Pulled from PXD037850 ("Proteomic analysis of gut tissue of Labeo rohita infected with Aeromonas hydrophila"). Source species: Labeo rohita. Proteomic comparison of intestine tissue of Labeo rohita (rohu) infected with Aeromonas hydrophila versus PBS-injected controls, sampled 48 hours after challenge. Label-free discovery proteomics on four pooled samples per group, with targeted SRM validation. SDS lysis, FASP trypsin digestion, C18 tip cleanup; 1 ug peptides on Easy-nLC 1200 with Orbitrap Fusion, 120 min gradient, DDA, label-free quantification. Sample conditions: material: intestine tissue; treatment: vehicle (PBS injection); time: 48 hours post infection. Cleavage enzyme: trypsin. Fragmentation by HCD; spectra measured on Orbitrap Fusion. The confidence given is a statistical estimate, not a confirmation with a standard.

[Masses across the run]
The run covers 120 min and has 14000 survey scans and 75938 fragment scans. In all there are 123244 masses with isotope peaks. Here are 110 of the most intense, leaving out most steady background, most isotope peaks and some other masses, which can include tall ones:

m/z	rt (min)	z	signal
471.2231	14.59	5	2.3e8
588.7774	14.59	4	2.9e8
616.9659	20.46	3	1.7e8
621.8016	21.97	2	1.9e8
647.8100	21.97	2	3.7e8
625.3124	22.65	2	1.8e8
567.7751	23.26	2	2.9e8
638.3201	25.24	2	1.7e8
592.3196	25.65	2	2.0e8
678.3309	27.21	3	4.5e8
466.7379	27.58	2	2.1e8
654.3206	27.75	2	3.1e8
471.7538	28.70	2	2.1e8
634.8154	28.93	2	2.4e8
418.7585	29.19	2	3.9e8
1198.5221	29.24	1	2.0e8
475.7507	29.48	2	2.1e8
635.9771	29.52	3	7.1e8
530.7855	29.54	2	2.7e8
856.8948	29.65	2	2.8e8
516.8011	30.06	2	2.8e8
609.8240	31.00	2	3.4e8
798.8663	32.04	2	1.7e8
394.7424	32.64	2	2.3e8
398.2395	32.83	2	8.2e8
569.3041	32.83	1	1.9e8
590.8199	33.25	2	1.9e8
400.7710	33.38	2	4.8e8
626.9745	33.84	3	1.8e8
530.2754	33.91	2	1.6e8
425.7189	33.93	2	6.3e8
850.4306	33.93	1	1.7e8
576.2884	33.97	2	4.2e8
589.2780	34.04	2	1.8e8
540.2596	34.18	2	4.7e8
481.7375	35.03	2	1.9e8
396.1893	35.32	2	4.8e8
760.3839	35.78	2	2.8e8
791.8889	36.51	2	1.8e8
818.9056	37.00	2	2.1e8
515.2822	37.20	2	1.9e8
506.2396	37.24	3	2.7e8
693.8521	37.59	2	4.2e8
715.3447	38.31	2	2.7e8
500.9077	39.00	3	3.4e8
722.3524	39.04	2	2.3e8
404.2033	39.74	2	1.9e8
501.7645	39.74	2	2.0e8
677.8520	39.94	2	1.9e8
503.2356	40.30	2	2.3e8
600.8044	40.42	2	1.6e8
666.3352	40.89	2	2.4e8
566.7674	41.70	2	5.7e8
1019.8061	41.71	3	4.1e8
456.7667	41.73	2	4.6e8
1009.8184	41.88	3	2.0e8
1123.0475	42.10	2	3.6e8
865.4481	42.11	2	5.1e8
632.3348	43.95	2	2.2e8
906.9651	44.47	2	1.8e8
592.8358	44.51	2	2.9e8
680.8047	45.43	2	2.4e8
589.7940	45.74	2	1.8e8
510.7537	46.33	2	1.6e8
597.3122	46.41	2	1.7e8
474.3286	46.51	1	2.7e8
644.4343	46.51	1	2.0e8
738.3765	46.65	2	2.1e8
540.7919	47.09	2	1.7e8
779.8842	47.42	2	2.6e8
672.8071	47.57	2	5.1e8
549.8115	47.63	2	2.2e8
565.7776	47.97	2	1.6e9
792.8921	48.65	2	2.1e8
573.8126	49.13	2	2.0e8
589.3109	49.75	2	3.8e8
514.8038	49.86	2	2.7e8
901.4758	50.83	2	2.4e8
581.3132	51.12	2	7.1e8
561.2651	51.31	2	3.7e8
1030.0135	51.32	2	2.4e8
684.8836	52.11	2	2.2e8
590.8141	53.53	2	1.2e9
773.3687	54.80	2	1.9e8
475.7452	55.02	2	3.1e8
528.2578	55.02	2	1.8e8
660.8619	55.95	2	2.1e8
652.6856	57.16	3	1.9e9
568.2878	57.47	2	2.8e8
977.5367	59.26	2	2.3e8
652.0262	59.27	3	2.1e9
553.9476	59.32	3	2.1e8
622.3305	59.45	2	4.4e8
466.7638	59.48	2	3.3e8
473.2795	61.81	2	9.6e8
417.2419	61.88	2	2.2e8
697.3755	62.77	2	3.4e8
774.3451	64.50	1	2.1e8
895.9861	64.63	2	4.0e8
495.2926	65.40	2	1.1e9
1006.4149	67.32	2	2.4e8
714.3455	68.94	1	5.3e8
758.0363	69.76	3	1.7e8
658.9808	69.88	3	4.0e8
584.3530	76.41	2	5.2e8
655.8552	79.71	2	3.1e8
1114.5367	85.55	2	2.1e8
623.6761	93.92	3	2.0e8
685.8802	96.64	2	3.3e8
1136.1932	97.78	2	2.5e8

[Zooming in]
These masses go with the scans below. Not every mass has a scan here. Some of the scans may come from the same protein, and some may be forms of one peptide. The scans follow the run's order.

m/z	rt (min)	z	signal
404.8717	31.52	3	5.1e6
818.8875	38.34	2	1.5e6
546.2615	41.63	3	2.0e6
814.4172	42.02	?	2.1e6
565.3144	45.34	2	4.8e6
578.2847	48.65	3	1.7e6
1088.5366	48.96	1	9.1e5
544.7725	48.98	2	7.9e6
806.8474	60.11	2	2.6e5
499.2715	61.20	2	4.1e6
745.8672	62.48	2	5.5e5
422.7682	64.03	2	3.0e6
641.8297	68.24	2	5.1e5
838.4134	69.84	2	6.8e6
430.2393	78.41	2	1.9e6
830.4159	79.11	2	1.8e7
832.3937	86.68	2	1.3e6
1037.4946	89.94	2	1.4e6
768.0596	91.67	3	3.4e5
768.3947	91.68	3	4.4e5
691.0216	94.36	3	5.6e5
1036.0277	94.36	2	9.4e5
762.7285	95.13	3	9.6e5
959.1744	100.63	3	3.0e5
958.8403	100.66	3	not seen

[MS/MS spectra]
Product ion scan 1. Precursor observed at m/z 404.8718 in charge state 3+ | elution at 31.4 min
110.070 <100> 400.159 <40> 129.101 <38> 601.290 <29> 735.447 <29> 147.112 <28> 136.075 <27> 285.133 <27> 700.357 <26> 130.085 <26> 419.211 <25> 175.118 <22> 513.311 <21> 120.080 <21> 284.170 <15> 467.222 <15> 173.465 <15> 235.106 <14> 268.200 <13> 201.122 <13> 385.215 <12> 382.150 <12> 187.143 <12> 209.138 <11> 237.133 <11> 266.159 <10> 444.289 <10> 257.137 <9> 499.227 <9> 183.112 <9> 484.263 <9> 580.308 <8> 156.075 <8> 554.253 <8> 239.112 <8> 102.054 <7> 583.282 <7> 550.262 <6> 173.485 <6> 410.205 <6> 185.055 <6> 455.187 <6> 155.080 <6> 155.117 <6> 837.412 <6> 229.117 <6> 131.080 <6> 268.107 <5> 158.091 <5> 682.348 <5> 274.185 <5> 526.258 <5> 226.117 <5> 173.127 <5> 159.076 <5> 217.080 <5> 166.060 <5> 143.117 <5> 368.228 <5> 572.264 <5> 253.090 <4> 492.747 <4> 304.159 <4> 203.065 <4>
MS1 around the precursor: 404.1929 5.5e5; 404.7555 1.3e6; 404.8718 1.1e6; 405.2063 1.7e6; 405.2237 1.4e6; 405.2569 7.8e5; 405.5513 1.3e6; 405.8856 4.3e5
Fragment ions: y1 147.112, y2 284.170, y3 385.215, y5 601.290, y6 700.357, y7 837.412, y7++ 419.211, y8++ 492.747, y9++ 550.262, b2 229.117, y1-H2O 129.101, y1-NH3 130.085, y2-H2O 266.159, y5-H2O 583.282, y6-H2O 682.348, y7-H2O++ 410.205, a2 201.122, internal DFH 400.159, internal SETH 455.187, internal DFHV 499.227, imm. E 102.054, imm. H 110.070, imm. F 120.080
Candidates:
1. LDFHVSETHK - near certain, 99%
From: Antithrombin-III (ROHU_025022, A0A498MH64)

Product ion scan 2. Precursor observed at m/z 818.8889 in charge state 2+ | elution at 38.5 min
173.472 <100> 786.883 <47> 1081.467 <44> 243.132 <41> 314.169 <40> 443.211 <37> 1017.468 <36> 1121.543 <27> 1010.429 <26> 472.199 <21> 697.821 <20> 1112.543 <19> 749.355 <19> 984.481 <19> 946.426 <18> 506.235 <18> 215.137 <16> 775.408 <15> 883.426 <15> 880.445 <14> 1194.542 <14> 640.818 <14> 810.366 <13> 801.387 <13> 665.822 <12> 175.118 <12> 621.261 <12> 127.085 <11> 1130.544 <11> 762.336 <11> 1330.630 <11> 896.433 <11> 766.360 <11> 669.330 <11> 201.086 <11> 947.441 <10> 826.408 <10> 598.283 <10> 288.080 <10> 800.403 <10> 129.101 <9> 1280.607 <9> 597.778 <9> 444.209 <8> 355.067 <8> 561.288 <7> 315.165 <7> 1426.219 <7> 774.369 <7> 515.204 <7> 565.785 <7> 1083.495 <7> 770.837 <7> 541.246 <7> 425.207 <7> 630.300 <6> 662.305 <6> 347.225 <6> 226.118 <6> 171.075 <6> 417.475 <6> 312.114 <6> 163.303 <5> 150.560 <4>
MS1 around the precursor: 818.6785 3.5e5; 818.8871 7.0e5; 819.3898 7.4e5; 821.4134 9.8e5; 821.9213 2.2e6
Fragment ions: y1 175.118, y4 506.235, y5 621.261, y6 749.355, y8 1010.429, y9 1081.467, y10 1194.542, y10++ 597.778, y11++ 662.305, y12++ 697.821, y13++ 762.336, b2 243.132, b3 314.169, b4 443.211, y9-CH4SO 1017.468, y10-CH4SO++ 565.785, y11-CH4SO++ 630.300, y12-CH4SO 1330.630, y12-CH4SO++ 665.822, a2 215.137, p-CH4SO++ 786.883, p-NH3++ 810.366, y10++ iso1 598.283
Candidates:
1. LEAEIANM[+15.9949]KDEMAR - near certain, 99%
From: Desmin (H4Q32_011882, A0ABQ8MKH9)

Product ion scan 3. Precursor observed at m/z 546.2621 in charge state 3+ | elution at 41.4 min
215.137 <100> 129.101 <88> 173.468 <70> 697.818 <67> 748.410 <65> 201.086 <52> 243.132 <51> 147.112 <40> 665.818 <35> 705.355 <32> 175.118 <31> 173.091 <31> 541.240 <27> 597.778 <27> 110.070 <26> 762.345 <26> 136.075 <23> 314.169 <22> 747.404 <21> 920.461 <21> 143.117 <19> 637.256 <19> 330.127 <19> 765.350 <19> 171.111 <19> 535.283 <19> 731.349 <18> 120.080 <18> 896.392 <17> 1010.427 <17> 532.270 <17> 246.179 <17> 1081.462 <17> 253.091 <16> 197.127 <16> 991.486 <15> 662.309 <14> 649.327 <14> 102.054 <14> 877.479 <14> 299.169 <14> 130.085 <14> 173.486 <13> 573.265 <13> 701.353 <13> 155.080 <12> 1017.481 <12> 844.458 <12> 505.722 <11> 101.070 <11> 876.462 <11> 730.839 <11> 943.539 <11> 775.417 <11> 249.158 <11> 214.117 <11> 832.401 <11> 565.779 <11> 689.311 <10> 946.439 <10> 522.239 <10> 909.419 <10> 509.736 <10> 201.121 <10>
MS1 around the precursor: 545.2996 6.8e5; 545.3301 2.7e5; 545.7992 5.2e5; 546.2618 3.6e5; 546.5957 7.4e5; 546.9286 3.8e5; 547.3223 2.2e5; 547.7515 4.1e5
The same neutral mass as scan 2, in a different charge state, but 3 min later. A modification may sit on another residue here, which would move the fragments between the two sites. Shared peaks include that scan's b3, y1, y8, y9, y10++, y11++, y12++ and y13++.
Fragment ions: y1 175.118, y4 522.239, y5 637.256, y6 765.350, y7 896.392, y8 1010.427, y8++ 505.722, y9 1081.462, y9++ 541.240, y10++ 597.778, y11++ 662.309, y12++ 697.818, y13++ 762.345, b2 243.132, b3 314.169, y6-CH4SO 701.353, y8-CH4SO 946.439, y10-CH4SO++ 565.779, y12-CH4SO++ 665.818, y12-NH3++ 689.311, a2 215.137, internal IAN 299.169, internal EAE 330.127, imm. E 102.054
Candidates:
1. LEAEIANMKDEM[+15.9949]AR - near certain, 99%
From: Desmin (H4Q32_011882, A0ABQ8MKH9)

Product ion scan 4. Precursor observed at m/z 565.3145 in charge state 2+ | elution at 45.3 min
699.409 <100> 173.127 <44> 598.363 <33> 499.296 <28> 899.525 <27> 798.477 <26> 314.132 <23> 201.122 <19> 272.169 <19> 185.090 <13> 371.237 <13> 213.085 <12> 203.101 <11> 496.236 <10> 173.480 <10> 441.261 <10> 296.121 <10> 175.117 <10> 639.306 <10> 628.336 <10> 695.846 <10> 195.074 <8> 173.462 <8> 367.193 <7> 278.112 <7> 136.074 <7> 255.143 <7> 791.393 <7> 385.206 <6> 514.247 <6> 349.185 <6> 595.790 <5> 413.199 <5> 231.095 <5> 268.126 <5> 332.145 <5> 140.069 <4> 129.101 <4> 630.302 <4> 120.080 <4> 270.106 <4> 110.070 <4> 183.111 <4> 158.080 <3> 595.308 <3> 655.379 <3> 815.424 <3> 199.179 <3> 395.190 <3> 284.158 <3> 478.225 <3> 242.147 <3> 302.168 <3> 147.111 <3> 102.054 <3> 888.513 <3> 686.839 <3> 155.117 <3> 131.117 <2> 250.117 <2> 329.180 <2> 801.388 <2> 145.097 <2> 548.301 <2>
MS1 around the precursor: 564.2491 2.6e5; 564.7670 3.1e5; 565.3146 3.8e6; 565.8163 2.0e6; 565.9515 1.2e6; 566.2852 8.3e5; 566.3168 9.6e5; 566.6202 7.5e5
Fragment ions: y1 175.117, y2 272.169, y3 371.237, y4 499.296, y5 598.363, y6 699.409, y7 798.477, y8 899.525, b2 231.095, b3 332.145, y2-NH3 255.143, y8-H2O++ 441.261, b2-H2O 213.085, b3-H2O 314.132, b4-H2O 413.199, b5-H2O 514.247, a1 102.054, a2 203.101, internal TV-CO 173.127, internal TV-H2O 183.111, internal TV 201.122, internal TTV-H2O 284.158, internal TTV 302.168, internal TVQ 329.180
Candidates:
1. ETTVTVQVPR - near certain, 99%
From: Antithrombin-III (ROHU_025022, A0A498MH64)

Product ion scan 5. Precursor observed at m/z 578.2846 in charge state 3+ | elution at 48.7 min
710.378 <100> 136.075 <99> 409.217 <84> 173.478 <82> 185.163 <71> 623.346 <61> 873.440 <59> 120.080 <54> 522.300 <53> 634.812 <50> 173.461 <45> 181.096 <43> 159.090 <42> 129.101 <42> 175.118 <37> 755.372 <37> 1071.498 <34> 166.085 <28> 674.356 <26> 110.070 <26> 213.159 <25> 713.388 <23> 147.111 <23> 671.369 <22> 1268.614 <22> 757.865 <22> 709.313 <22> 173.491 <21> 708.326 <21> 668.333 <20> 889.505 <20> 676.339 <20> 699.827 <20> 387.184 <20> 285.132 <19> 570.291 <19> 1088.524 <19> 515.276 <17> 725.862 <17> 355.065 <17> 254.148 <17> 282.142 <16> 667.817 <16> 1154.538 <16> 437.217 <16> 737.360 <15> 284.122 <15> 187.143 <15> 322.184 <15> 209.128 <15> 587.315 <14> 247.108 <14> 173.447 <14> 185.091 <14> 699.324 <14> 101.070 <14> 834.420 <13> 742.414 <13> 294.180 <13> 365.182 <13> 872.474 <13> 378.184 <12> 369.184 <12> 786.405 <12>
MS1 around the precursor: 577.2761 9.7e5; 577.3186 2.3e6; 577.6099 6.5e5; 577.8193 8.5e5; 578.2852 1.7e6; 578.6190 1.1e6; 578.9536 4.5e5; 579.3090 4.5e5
Fragment ions: y1 175.118, y2 322.184, y3 409.217, y4 522.300, y5 623.346, y6 710.378, y7 873.440, y9 1088.524, b2 213.159, y9-NH3 1071.498, a2 185.163, internal VM[+15.9949] 247.108, imm. Q 101.070, imm. F 120.080, imm. Y 136.075
Candidates:
1. IVM[+15.9949]PM[+57.0215]QSYSTISFR - long shot, 25%
2. [+57.0215]-IVMPM[+15.9949]QSYSTISFR - long shot, 15%
3. [+57.0215]-IVM[+15.9949]PMQSYSTISFR - long shot, 10%
4. [+57.0215]-IVMP[+15.9949]MQSYSTISFR - long shot, 10%
Localization is not certain.
From: Desmin (H4Q32_011882, A0ABQ8MKH9), if the peptide is right

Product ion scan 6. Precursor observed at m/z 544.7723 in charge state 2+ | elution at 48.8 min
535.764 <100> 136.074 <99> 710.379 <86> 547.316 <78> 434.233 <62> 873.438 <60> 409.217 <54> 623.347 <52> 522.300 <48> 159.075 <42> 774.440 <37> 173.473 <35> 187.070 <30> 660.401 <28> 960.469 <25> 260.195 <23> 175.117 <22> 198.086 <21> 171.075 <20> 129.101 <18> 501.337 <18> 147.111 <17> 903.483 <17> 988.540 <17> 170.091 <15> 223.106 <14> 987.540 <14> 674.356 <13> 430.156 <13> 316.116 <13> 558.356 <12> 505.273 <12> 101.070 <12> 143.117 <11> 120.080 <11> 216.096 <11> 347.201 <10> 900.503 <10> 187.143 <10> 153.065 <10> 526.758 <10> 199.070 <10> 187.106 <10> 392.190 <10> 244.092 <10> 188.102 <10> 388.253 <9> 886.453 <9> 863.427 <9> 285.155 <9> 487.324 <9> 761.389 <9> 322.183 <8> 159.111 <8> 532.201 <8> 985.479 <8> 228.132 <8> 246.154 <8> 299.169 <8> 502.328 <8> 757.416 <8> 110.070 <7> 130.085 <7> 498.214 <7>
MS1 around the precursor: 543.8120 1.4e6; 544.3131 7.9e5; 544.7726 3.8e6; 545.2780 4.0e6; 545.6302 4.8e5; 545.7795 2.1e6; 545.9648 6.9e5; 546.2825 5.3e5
Fragment ions: y1 175.117, y2 322.183, y3 409.217, y4 522.300, y5 623.347, y6 710.379, y7 873.438, y8 960.469, b2 216.096, y3-NH3 392.190, y4-NH3 505.273, b2-H2O 198.086, b2-NH3 199.070, a1 101.070, a2 188.102, p-H2O++ 535.764, imm. F 120.080, imm. Y 136.074
Candidates:
1. QSYSTISFR - near certain, 99%
From: Desmin (H4Q32_011882, A0ABQ8MKH9)

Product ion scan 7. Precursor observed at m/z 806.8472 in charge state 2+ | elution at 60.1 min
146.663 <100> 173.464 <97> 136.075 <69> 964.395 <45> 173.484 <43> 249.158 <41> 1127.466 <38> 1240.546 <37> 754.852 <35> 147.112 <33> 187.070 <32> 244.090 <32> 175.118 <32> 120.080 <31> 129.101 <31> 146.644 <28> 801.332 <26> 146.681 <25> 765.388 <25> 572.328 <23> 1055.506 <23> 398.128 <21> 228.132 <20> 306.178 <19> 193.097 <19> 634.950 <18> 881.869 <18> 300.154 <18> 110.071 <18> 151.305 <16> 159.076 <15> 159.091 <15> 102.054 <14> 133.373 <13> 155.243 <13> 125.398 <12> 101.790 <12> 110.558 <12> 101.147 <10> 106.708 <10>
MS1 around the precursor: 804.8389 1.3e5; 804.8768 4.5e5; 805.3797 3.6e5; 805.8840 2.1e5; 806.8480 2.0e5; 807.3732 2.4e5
Fragment ions: y1 147.112, y7 801.332, y8 964.395, y9 1127.466, y10 1240.546, b2 187.070, b3 244.090, y1-H2O 129.101, a1 102.054, a2 159.076, internal GEL 300.154, imm. Y 136.075
Candidates:
1. EGGELYYSDMYASK - near certain, 99%
From: Nuclear receptor-interacting protein 1 (H4Q32_013227, A0ABQ8M0A7)

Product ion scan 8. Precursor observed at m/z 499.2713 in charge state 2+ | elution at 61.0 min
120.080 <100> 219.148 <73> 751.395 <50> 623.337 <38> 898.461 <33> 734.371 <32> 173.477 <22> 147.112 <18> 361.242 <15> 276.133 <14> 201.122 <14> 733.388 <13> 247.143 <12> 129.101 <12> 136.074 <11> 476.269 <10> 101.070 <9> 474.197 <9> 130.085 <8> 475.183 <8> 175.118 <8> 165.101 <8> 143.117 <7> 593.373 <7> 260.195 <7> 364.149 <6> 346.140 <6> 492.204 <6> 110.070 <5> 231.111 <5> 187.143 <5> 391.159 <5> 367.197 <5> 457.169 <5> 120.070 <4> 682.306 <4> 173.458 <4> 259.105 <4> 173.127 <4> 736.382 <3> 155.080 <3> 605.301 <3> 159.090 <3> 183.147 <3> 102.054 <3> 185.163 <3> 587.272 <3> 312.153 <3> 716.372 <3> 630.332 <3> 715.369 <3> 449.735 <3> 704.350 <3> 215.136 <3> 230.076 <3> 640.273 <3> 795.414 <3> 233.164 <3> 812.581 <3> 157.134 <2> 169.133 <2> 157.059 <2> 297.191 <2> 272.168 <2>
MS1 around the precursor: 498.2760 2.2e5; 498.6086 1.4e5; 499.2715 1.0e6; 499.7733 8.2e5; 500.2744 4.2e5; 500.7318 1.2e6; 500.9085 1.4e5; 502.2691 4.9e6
Fragment ions: y1 147.112, y2 260.195, y3 361.242, y4 476.269, y5 623.337, y6 751.395, y7 898.461, y7++ 449.735, b2 247.143, y1-H2O 129.101, y1-NH3 130.085, y6-H2O 733.388, y6-NH3 734.371, y6-H2O++ 367.197, a2 219.148, internal TI-CO 187.143, internal TI 215.136, internal FQ 276.133, internal FDT-H2O 346.140, internal FDT 364.149, internal QFD 391.159, internal QFDT 492.204, imm. Q 101.070, imm. F 120.080
Candidates:
1. VFQFDTIK - near certain, 99%
From: Antithrombin-III (ROHU_025022, A0A498MH64)

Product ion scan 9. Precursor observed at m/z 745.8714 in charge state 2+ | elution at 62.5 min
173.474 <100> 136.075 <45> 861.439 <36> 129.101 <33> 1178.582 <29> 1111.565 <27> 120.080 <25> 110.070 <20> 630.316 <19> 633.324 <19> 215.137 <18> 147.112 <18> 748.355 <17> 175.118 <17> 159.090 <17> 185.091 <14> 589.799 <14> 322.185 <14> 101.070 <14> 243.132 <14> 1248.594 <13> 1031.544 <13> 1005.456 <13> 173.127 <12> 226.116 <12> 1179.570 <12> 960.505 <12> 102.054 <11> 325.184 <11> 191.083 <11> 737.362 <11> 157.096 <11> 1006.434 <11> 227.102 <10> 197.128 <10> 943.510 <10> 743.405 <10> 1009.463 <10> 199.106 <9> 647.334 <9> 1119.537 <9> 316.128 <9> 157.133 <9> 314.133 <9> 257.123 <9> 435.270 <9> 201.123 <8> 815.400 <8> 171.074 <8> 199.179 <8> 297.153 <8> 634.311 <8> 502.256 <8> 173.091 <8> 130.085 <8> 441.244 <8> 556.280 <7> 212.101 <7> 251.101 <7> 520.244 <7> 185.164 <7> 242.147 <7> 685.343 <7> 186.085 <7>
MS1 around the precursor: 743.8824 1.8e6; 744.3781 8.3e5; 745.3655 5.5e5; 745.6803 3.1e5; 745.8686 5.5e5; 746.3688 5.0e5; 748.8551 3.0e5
Fragment ions: y1 175.118, y6 520.244, y7 633.324, y8 748.355, y9 861.439, y10 960.505, y11 1031.544, y13 1248.594, b2 243.132, a2 215.137, imm. E 102.054
Candidates:
1. LEGC[+57.0215]AVLDLGSGSGR - very likely, 90%
From: Nuclear receptor-interacting protein 1 (H4Q32_013227, A0ABQ8M0A7)

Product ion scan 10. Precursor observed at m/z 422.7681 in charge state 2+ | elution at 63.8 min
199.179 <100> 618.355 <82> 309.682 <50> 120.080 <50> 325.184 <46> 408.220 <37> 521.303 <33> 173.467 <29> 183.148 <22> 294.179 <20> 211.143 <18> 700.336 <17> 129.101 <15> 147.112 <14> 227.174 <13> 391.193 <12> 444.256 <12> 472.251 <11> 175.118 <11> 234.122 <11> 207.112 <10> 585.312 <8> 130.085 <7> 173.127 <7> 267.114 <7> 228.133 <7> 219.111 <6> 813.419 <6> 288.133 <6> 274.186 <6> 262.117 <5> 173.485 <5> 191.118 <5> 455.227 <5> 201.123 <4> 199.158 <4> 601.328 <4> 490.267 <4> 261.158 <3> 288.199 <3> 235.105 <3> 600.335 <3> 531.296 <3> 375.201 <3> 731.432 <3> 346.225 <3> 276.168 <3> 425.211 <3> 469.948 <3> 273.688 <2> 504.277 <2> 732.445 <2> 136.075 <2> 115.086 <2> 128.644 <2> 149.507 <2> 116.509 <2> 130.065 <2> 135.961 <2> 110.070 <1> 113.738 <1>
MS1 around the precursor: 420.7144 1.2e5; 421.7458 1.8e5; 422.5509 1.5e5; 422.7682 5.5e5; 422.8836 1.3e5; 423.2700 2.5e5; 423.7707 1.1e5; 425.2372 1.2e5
Fragment ions: y1 147.112, y2 294.179, y3 408.220, y4 521.303, y4++ 261.158, y5 618.355, y5++ 309.682, y6 731.432, b2 227.174, y1-H2O 129.101, y1-NH3 130.085, y2-H2O 276.168, y3-NH3 391.193, y4-NH3 504.277, y5-NH3 601.328, a2 199.179, internal LP-CO 183.148, internal LP 211.143, internal LN 228.133, internal NF-CO 234.122, internal NF 262.117, internal PLN 325.184, internal LNF 375.201, internal PLNF 472.251, imm. F 120.080
Candidates:
1. LLPLNFK - near certain, 99%
From: Antithrombin-III (ROHU_025022, A0A498MH64)

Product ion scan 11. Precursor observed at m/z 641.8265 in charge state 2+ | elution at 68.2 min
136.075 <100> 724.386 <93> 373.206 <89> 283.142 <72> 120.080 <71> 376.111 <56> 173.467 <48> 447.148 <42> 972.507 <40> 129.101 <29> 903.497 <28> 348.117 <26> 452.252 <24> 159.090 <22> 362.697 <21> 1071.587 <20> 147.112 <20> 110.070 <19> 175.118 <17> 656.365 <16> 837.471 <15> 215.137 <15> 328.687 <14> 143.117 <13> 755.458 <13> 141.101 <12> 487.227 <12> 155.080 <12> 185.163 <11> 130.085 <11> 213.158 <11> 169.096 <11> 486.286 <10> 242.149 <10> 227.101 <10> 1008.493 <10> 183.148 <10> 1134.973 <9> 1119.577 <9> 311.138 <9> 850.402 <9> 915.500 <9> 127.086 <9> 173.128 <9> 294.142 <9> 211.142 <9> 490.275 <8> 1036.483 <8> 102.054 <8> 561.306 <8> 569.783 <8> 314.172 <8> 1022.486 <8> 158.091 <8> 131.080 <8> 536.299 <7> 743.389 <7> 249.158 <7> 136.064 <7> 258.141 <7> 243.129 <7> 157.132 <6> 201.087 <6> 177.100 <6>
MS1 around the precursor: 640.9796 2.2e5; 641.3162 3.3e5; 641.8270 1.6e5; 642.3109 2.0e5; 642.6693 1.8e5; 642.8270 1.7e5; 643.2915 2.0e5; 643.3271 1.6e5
Fragment ions: y1 147.112, y3 373.206, y4 486.286, y7 755.458, y8 915.500, y9 972.507, y10 1119.577, b2 311.138, y1-H2O 129.101, y1-NH3 130.085, y2-H2O 258.141, a2 283.142, imm. E 102.054, imm. F 120.080, imm. Y 136.075
Candidates:
1. YFGC[+57.0215]GLVIPEK - near certain, 99%
From: Nuclear receptor-interacting protein 1 (H4Q32_013227, A0ABQ8M0A7)

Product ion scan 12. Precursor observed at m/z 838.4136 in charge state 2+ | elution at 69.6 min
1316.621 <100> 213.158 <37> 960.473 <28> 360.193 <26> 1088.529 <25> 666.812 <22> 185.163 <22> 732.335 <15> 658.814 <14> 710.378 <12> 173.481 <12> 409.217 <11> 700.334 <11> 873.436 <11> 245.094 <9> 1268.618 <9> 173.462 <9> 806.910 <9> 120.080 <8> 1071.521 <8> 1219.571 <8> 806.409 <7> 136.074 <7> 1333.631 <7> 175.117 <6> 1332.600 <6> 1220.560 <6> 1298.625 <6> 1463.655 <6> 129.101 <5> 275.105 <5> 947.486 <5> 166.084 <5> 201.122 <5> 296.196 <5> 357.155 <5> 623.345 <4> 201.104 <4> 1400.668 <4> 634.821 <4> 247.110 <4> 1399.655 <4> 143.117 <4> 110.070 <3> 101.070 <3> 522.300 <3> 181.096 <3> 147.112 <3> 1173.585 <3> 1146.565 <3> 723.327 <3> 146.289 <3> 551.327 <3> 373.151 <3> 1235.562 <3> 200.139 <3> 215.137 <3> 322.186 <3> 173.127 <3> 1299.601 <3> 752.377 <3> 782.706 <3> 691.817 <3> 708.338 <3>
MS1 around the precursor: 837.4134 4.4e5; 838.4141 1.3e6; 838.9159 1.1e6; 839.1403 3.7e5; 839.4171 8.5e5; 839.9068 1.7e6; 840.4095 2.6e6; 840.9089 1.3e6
Compared with scan 6, the neutral mass is about 587.28 Da heavier. Recurring here: scan 6's y1, y2, y3, y4, y5, y6, y7 and y8.
Fragment ions: y1 175.117, y2 322.186, y3 409.217, y4 522.300, y5 623.345, y6 710.378, y7 873.436, y8 960.473, y9 1088.529, y10 1219.571, y11 1316.621, y11++ 658.814, y12 1463.655, y12++ 732.335, b2 213.158, b3 360.193, y11-NH3 1299.601, y12-CH4SO 1399.655, y12-CH4SO++ 700.334, y12-H2O++ 723.327, b3-CH4SO 296.196, a2 185.163, p-CH4SO++ 806.409, internal IS-CO 173.127, internal IS 201.122, internal TI 215.137, internal M[+15.9949]P 245.094, internal VM[+15.9949] 247.110, internal PMQ 357.155, imm. Q 101.070, imm. F 120.080, imm. Y 136.074, p-CH4SO++ iso1 806.910, y12-CH4SO iso1 1400.668
Candidates:
1. IVM[+15.9949]PMQSYSTISFR - near certain, 99%
From: Desmin (H4Q32_011882, A0ABQ8MKH9)

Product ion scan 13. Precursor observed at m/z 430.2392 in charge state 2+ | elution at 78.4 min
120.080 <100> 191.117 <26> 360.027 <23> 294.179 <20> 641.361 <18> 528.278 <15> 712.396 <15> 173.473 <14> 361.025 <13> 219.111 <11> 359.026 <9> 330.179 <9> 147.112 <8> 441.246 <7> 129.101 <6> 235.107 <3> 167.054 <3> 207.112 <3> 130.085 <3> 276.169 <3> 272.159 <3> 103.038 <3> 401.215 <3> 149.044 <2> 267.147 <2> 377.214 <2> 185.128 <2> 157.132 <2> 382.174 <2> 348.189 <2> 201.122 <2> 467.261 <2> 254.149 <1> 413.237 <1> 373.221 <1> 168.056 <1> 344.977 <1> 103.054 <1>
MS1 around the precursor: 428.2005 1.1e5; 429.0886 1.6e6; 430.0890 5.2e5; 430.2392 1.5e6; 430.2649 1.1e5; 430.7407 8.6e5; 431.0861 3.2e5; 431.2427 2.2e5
Fragment ions: y1 147.112, y2 294.179, y3 441.246, y4 528.278, y5 641.361, y6 712.396, b2 219.111, y1-H2O 129.101, y1-NH3 130.085, y2-H2O 276.169, y6-NH3++ 348.189, b4-H2O 401.215, a2 191.117, internal AL-CO 157.132, internal AL 185.128, internal LS 201.122, internal SF-CO 207.112, internal SF 235.107, internal ALS-H2O 254.149, internal ALS 272.159, internal SFF 382.174, imm. F 120.080
Candidates:
1. FALSFFK - near certain, 99%
From: Antithrombin-III (ROHU_025022, A0A498MH64)

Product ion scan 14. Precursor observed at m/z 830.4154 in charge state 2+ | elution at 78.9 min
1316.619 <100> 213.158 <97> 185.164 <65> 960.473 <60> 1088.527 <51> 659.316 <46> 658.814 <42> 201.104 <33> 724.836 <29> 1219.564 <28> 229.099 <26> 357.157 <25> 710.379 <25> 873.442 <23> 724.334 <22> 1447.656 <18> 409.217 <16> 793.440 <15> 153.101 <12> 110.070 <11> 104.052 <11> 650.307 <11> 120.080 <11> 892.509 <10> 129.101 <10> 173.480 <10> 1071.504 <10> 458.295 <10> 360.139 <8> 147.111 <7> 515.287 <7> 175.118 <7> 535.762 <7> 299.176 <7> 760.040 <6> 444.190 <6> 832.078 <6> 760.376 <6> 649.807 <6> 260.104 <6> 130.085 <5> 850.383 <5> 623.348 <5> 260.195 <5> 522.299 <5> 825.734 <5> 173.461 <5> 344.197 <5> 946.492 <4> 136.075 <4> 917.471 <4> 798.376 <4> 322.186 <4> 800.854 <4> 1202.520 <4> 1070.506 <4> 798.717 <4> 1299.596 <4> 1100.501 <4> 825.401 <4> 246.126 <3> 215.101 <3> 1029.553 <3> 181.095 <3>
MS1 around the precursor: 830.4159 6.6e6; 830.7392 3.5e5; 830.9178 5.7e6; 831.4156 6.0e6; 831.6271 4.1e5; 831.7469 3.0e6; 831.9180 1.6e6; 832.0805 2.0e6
Relative to scan 12, the neutral mass is about 16.00 Da lighter. Shared peaks include scan 12's y5, y6, y7, y8, y9, y10, y11 and y11++. Shifted by that mass, divided by the ion's charge: that scan's b3 to 344.197, y12 to 1447.656, y12++ to 724.334.
Fragment ions: y1 175.118, y2 322.186, y3 409.217, y4 522.299, y5 623.348, y6 710.379, y7 873.442, y8 960.473, y9 1088.527, y10 1219.564, y11 1316.619, y11++ 658.814, y12 1447.656, y12++ 724.334, b2 213.158, b3 344.197, y9-NH3 1071.504, y9-H2O++ 535.762, y11-NH3 1299.596, y11-H2O++ 649.807, y11-NH3++ 650.307, a2 185.164, internal MP-CO 201.104, internal MP 229.099, internal MQ 260.104, internal PMQ 357.157, internal MPM 360.139, internal PMQS 444.190, imm. M 104.052, imm. F 120.080, imm. Y 136.075, y11++ iso1 659.316, y12++ iso1 724.836
Candidates:
1. IVMPMQSYSTISFR - near certain, 99%
From: Desmin (H4Q32_011882, A0ABQ8MKH9)
Likely co-fragmented peptide: VDGEEEKELASEFHVTSFPTLK, charge 3, m/z 831.41; its peaks: y1 147.111, b2 215.101, y2 260.195, y4 458.295, y7 793.440, y8 892.509, b10 1100.501

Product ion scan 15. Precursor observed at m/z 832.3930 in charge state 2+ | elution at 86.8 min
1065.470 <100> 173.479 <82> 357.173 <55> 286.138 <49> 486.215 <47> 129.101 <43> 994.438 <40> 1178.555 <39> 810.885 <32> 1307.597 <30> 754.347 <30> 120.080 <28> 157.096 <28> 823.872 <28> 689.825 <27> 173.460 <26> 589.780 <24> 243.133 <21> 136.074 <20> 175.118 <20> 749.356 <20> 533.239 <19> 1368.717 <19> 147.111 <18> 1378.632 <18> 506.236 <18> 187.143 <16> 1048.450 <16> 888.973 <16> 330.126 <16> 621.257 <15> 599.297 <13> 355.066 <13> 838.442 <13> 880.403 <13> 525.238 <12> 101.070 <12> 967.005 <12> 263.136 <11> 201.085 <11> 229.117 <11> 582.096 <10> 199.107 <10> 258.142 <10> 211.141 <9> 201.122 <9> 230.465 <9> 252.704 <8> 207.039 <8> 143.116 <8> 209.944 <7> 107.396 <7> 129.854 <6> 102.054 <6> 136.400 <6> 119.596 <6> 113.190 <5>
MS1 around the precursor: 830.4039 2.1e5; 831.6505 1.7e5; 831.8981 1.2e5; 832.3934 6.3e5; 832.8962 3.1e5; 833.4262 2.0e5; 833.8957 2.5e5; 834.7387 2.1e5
Compared with scan 2, this peptide measures about 27.01 Da heavier. The peaks in common include scan 2's y1, y4, y5 and y6.
Fragment ions: y1 175.118, y4 506.236, y5 621.257, y6 749.356, y7 880.403, y8 994.438, y9 1065.470, y9++ 533.239, y10 1178.555, y10++ 589.780, y11 1307.597, y12 1378.632, y12++ 689.825, y13++ 754.347, b1 157.096, b2 286.138, b3 357.173, b4 486.215, b5 599.297, y9-NH3 1048.450, a1 129.101, a2 258.142, p-NH3++ 823.872, internal EA 201.085, internal EI 243.133, internal EAE 330.126, imm. E 102.054
Candidates:
1. [+43.0058]-LEAEIANMKDEMAR - very likely, 90%
From: Desmin (H4Q32_011882, A0ABQ8MKH9)

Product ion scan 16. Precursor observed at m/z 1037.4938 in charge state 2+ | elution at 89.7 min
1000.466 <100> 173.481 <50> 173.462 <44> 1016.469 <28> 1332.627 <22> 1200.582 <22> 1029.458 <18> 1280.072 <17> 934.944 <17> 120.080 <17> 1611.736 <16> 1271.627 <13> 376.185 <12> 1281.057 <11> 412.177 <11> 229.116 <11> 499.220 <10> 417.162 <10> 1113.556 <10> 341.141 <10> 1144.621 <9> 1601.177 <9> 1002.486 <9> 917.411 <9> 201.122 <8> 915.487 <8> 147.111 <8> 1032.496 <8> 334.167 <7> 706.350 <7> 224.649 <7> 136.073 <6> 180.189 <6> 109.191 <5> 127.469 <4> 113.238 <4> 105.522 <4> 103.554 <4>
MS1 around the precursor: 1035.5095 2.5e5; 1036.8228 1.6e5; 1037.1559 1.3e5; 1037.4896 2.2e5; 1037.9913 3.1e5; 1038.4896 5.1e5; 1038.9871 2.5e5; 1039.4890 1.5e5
Fragment ions: y1 147.111, y10 1000.466, y11 1113.556, y12 1200.582, y13 1271.627, y16 1611.736, b2 229.116, b3 376.185, a2 201.122, internal PEN 341.141, internal PENA 412.177, imm. F 120.080
Candidates:
1. DLFSPENASLPGMVADEGPK - very likely, 90%
From: Antithrombin-III (ROHU_025022, A0A498MH64)

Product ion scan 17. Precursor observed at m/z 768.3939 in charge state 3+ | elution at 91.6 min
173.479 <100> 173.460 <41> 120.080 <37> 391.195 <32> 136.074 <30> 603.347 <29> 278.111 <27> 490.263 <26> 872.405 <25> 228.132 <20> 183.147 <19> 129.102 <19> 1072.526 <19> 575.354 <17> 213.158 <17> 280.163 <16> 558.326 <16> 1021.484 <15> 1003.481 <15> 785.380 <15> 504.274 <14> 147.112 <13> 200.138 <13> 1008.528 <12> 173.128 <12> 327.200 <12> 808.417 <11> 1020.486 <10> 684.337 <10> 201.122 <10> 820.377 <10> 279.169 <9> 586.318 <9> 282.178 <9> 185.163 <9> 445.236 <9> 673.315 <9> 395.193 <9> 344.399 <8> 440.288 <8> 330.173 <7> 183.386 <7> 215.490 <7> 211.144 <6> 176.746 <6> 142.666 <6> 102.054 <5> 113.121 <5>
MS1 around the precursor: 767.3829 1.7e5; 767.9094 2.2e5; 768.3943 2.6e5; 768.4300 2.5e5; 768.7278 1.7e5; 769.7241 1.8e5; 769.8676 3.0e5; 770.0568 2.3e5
Fragment ions: y1 147.112, y3 395.193, y6 684.337, y7 785.380, y8 872.405, y10 1072.526, b6 673.315, b7 820.377, b9 1020.486, y1-H2O 129.102, y8-CH4SO 808.417, y10-CH4SO 1008.528, internal TAFA 391.195, imm. F 120.080, b9 iso1 1021.484
Candidates:
1. SDDKNIFLSPISISTAFAM[+15.9949]TK as its M+1 isotope - very likely, 90%
From: Antithrombin-III (ROHU_025022, A0A498MH64)

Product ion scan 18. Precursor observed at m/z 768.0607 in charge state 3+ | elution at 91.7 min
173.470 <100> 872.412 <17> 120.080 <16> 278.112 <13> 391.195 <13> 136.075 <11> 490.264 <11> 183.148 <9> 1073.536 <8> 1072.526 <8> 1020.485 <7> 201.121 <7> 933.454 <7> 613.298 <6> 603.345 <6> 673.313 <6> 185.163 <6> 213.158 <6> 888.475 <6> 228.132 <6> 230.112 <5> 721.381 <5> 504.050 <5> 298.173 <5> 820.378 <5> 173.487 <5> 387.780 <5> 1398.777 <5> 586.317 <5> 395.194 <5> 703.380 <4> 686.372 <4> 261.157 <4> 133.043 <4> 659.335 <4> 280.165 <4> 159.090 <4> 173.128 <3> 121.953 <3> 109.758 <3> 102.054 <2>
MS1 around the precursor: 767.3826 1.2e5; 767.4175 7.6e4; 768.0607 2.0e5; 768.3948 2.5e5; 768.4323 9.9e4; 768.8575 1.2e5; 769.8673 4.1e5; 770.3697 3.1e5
Fragment ions: y3 395.194, y5 613.298, y8 872.412, y10 1072.526, b6 673.313, b7 820.378, b8 933.454, b9 1020.485, b12++ 659.335, y7-CH4SO 721.381, internal LSP-H2O 280.165, internal LSP 298.173, internal TAFA 391.195, imm. F 120.080, y10 iso1 1073.536
Candidates:
1. SDDKNIFLSPISISTAFAM[+15.9949]TK - very likely, 90%
From: Antithrombin-III (ROHU_025022, A0A498MH64)

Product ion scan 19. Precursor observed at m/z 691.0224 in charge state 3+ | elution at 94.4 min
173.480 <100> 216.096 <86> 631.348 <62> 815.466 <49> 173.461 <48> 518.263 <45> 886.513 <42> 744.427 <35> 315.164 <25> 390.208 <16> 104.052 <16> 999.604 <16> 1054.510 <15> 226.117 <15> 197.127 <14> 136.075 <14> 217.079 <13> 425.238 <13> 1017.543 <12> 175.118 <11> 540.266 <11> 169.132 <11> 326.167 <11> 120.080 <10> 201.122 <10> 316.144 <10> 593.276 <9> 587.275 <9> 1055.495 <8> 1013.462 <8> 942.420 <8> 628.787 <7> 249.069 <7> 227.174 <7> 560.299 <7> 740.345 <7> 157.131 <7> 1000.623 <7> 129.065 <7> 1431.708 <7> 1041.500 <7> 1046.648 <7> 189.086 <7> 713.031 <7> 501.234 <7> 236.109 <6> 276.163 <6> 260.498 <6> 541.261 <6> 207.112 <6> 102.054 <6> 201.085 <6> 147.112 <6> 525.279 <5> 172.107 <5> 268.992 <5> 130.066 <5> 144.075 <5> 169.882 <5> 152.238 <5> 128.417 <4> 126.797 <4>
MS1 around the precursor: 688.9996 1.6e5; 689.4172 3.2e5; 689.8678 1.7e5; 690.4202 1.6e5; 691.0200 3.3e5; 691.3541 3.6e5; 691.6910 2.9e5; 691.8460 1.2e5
Fragment ions: y1 175.118, y2 276.163, y3 390.208, y4 518.263, y5 631.348, y6 744.427, y7 815.466, y8 886.513, y9 1017.543, y13 1431.708, b2 216.096, b3 315.164, y4-NH3 501.234, internal VP-CO 169.132, internal VP 197.127, internal AE 201.085, internal IL 227.174, internal PVE 326.167, internal VPVE 425.238, internal PVEVD 540.266, imm. E 102.054, imm. M 104.052
Candidates:
1. TNVPVEVDAEMAAILQNTR - near certain, 99%
From: Nuclear receptor-interacting protein 1 (H4Q32_013227, A0ABQ8M0A7)

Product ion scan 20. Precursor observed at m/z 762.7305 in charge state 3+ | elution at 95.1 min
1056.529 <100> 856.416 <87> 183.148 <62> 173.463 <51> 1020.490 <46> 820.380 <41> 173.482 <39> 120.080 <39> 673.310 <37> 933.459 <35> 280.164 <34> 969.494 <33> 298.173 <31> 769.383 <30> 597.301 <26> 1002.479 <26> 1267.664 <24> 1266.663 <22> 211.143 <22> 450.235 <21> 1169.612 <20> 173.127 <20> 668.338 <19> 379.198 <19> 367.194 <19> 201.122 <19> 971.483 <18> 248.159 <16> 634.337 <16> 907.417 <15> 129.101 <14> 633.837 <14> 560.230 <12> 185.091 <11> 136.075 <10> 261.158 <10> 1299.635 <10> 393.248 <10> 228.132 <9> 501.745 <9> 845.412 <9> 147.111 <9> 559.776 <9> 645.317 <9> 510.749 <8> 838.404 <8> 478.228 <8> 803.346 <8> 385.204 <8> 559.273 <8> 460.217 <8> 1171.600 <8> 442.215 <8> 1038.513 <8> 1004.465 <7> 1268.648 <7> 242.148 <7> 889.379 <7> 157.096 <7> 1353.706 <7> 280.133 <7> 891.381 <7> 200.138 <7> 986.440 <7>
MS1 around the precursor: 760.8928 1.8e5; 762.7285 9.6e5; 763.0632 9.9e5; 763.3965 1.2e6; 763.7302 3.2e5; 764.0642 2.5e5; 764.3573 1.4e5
Relative to scan 18, the neutral mass is about 15.99 Da lighter. The peaks in common include that scan's b6, b7, b8 and b9. Moved by the same mass: that scan's y3 to 379.198, y5 to 597.301, y8 to 856.416, y10 to 1056.529.
Fragment ions: y1 147.111, y2 248.159, y3 379.198, y4 450.235, y5 597.301, y6 668.338, y7 769.383, y8 856.416, y9 969.494, y10 1056.529, y11 1169.612, y12 1266.663, y12++ 633.837, y13 1353.706, b5 560.230, b6 673.310, b7 820.380, b8 933.459, b9 1020.490, b9++ 510.749, b10++ 559.273, y1-H2O 129.101, y8-H2O 838.404, y10-H2O 1038.513, b7-NH3 803.346, b9-H2O 1002.479, b9-H2O++ 501.745, a6 645.317, internal SP-CO 157.096, internal LS-CO 173.127, internal PI-CO 183.148, internal SP 185.091, internal NI-CO 200.138, internal LS 201.122, internal PI 211.143, internal NI 228.132, internal IF 261.158, internal LSP-H2O 280.164, internal LSP 298.173, internal SPIS 385.204, imm. F 120.080, b10++ iso1 559.776, y12++ iso1 634.337, y12 iso1 1267.664
Candidates:
1. SDDKNIFLSPISISTAFAMTK - near certain, 99%
From: Antithrombin-III (ROHU_025022, A0A498MH64)

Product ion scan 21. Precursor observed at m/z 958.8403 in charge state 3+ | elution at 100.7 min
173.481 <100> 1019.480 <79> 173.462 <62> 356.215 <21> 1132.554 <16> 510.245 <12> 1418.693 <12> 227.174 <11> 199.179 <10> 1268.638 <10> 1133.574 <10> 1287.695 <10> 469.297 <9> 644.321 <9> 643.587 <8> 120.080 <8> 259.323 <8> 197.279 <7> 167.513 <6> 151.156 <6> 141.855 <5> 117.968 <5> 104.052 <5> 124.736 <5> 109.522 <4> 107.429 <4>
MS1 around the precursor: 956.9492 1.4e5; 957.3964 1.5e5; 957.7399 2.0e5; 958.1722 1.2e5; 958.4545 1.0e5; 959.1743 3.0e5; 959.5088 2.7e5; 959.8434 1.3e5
Fragment ions: y9 1019.480, y9++ 510.245, y10 1132.554, b2 227.174, b3 356.215, b4 469.297, b12-H2O 1268.638, a2 199.179, imm. M 104.052
Candidates:
1. ILELPYNGGDITMVLILPEEDTTLSK - toss-up, 60%
From: Antithrombin-III (ROHU_025022, A0A498MH64), if the peptide is right

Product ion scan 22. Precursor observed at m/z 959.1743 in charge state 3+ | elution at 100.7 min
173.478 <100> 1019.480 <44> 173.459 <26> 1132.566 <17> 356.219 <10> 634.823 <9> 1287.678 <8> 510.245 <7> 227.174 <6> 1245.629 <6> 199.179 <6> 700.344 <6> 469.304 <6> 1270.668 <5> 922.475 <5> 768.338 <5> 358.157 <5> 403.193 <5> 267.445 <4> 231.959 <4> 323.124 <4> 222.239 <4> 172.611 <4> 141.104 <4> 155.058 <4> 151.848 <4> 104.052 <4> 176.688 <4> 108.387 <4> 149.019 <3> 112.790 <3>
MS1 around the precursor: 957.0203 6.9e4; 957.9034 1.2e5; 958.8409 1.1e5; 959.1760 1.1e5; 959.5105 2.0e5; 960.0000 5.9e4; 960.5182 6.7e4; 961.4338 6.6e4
Fragment ions: y9 1019.480, y9++ 510.245, y10 1132.566, b2 227.174, b3 356.219, b4 469.304, a2 199.179, imm. M 104.052
Candidates:
1. ILELPYNGGDITMVLILPEEDTTLSK as its M+1 isotope - toss-up, 55%
From: Antithrombin-III (ROHU_025022, A0A498MH64), if the peptide is right

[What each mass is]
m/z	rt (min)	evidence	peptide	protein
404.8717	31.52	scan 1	LDFHVSETHK	Antithrombin-III (A0A498MH64)
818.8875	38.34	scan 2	LEAEIANM[+15.9949]KDEMAR	Desmin (A0ABQ8MKH9)
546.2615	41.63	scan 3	LEAEIANMKDEM[+15.9949]AR	Desmin (A0ABQ8MKH9)
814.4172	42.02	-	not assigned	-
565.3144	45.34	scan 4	ETTVTVQVPR	Antithrombin-III (A0A498MH64)
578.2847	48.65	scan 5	IVM[+15.9949]PM[+57.0215]QSYSTISFR (only a guess)	Desmin (A0ABQ8MKH9), if the peptide is right
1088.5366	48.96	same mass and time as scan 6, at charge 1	QSYSTISFR	Desmin (A0ABQ8MKH9)
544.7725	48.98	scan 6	QSYSTISFR	Desmin (A0ABQ8MKH9)
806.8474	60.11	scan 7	EGGELYYSDMYASK	Nuclear receptor-interacting protein 1 (A0ABQ8M0A7)
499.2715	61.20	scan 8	VFQFDTIK	Antithrombin-III (A0A498MH64)
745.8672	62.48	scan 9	LEGC[+57.0215]AVLDLGSGSGR	Nuclear receptor-interacting protein 1 (A0ABQ8M0A7)
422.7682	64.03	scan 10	LLPLNFK	Antithrombin-III (A0A498MH64)
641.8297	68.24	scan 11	YFGC[+57.0215]GLVIPEK	Nuclear receptor-interacting protein 1 (A0ABQ8M0A7)
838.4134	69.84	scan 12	IVM[+15.9949]PMQSYSTISFR	Desmin (A0ABQ8MKH9)
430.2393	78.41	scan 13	FALSFFK	Antithrombin-III (A0A498MH64)
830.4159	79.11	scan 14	IVMPMQSYSTISFR	Desmin (A0ABQ8MKH9)
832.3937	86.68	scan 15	[+43.0058]-LEAEIANMKDEMAR	Desmin (A0ABQ8MKH9)
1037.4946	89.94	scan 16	DLFSPENASLPGMVADEGPK	Antithrombin-III (A0A498MH64)
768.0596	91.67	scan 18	SDDKNIFLSPISISTAFAM[+15.9949]TK	Antithrombin-III (A0A498MH64)
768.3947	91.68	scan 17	SDDKNIFLSPISISTAFAM[+15.9949]TK as its M+1 isotope	Antithrombin-III (A0A498MH64)
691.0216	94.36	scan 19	TNVPVEVDAEMAAILQNTR	Nuclear receptor-interacting protein 1 (A0ABQ8M0A7)
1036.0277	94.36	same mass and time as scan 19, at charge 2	TNVPVEVDAEMAAILQNTR	Nuclear receptor-interacting protein 1 (A0ABQ8M0A7)
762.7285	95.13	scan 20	SDDKNIFLSPISISTAFAMTK	Antithrombin-III (A0A498MH64)
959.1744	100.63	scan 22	ILELPYNGGDITMVLILPEEDTTLSK as its M+1 isotope (uncertain)	Antithrombin-III (A0A498MH64), if the peptide is right
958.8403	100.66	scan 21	ILELPYNGGDITMVLILPEEDTTLSK (uncertain)	Antithrombin-III (A0A498MH64), if the peptide is right

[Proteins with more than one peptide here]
- Scans 1, 4, 8, 10, 13, 16, 17, 18 and 20: 7 peptides of Antithrombin-III (ROHU_025022, A0A498MH64). These scans cover residues 74-80, 87-107, 121-128, 186-192, 253-262, 330-339 and 359-378 of its 450 residues. Scans 21 and 22 may belong here too.
- Scans 2, 3, 6, 12, 14 and 15: 3 peptides of Desmin (H4Q32_011882, A0ABQ8MKH9). These scans cover residues 371-384 and 417-430 of its 504 residues. Scan 5 may belong here too.
- Scans 7, 9, 11 and 19: 4 peptides of Nuclear receptor-interacting protein 1 (H4Q32_013227, A0ABQ8M0A7). These scans cover residues 1206-1231, 1325-1338 and 1444-1462 of its 1554 residues.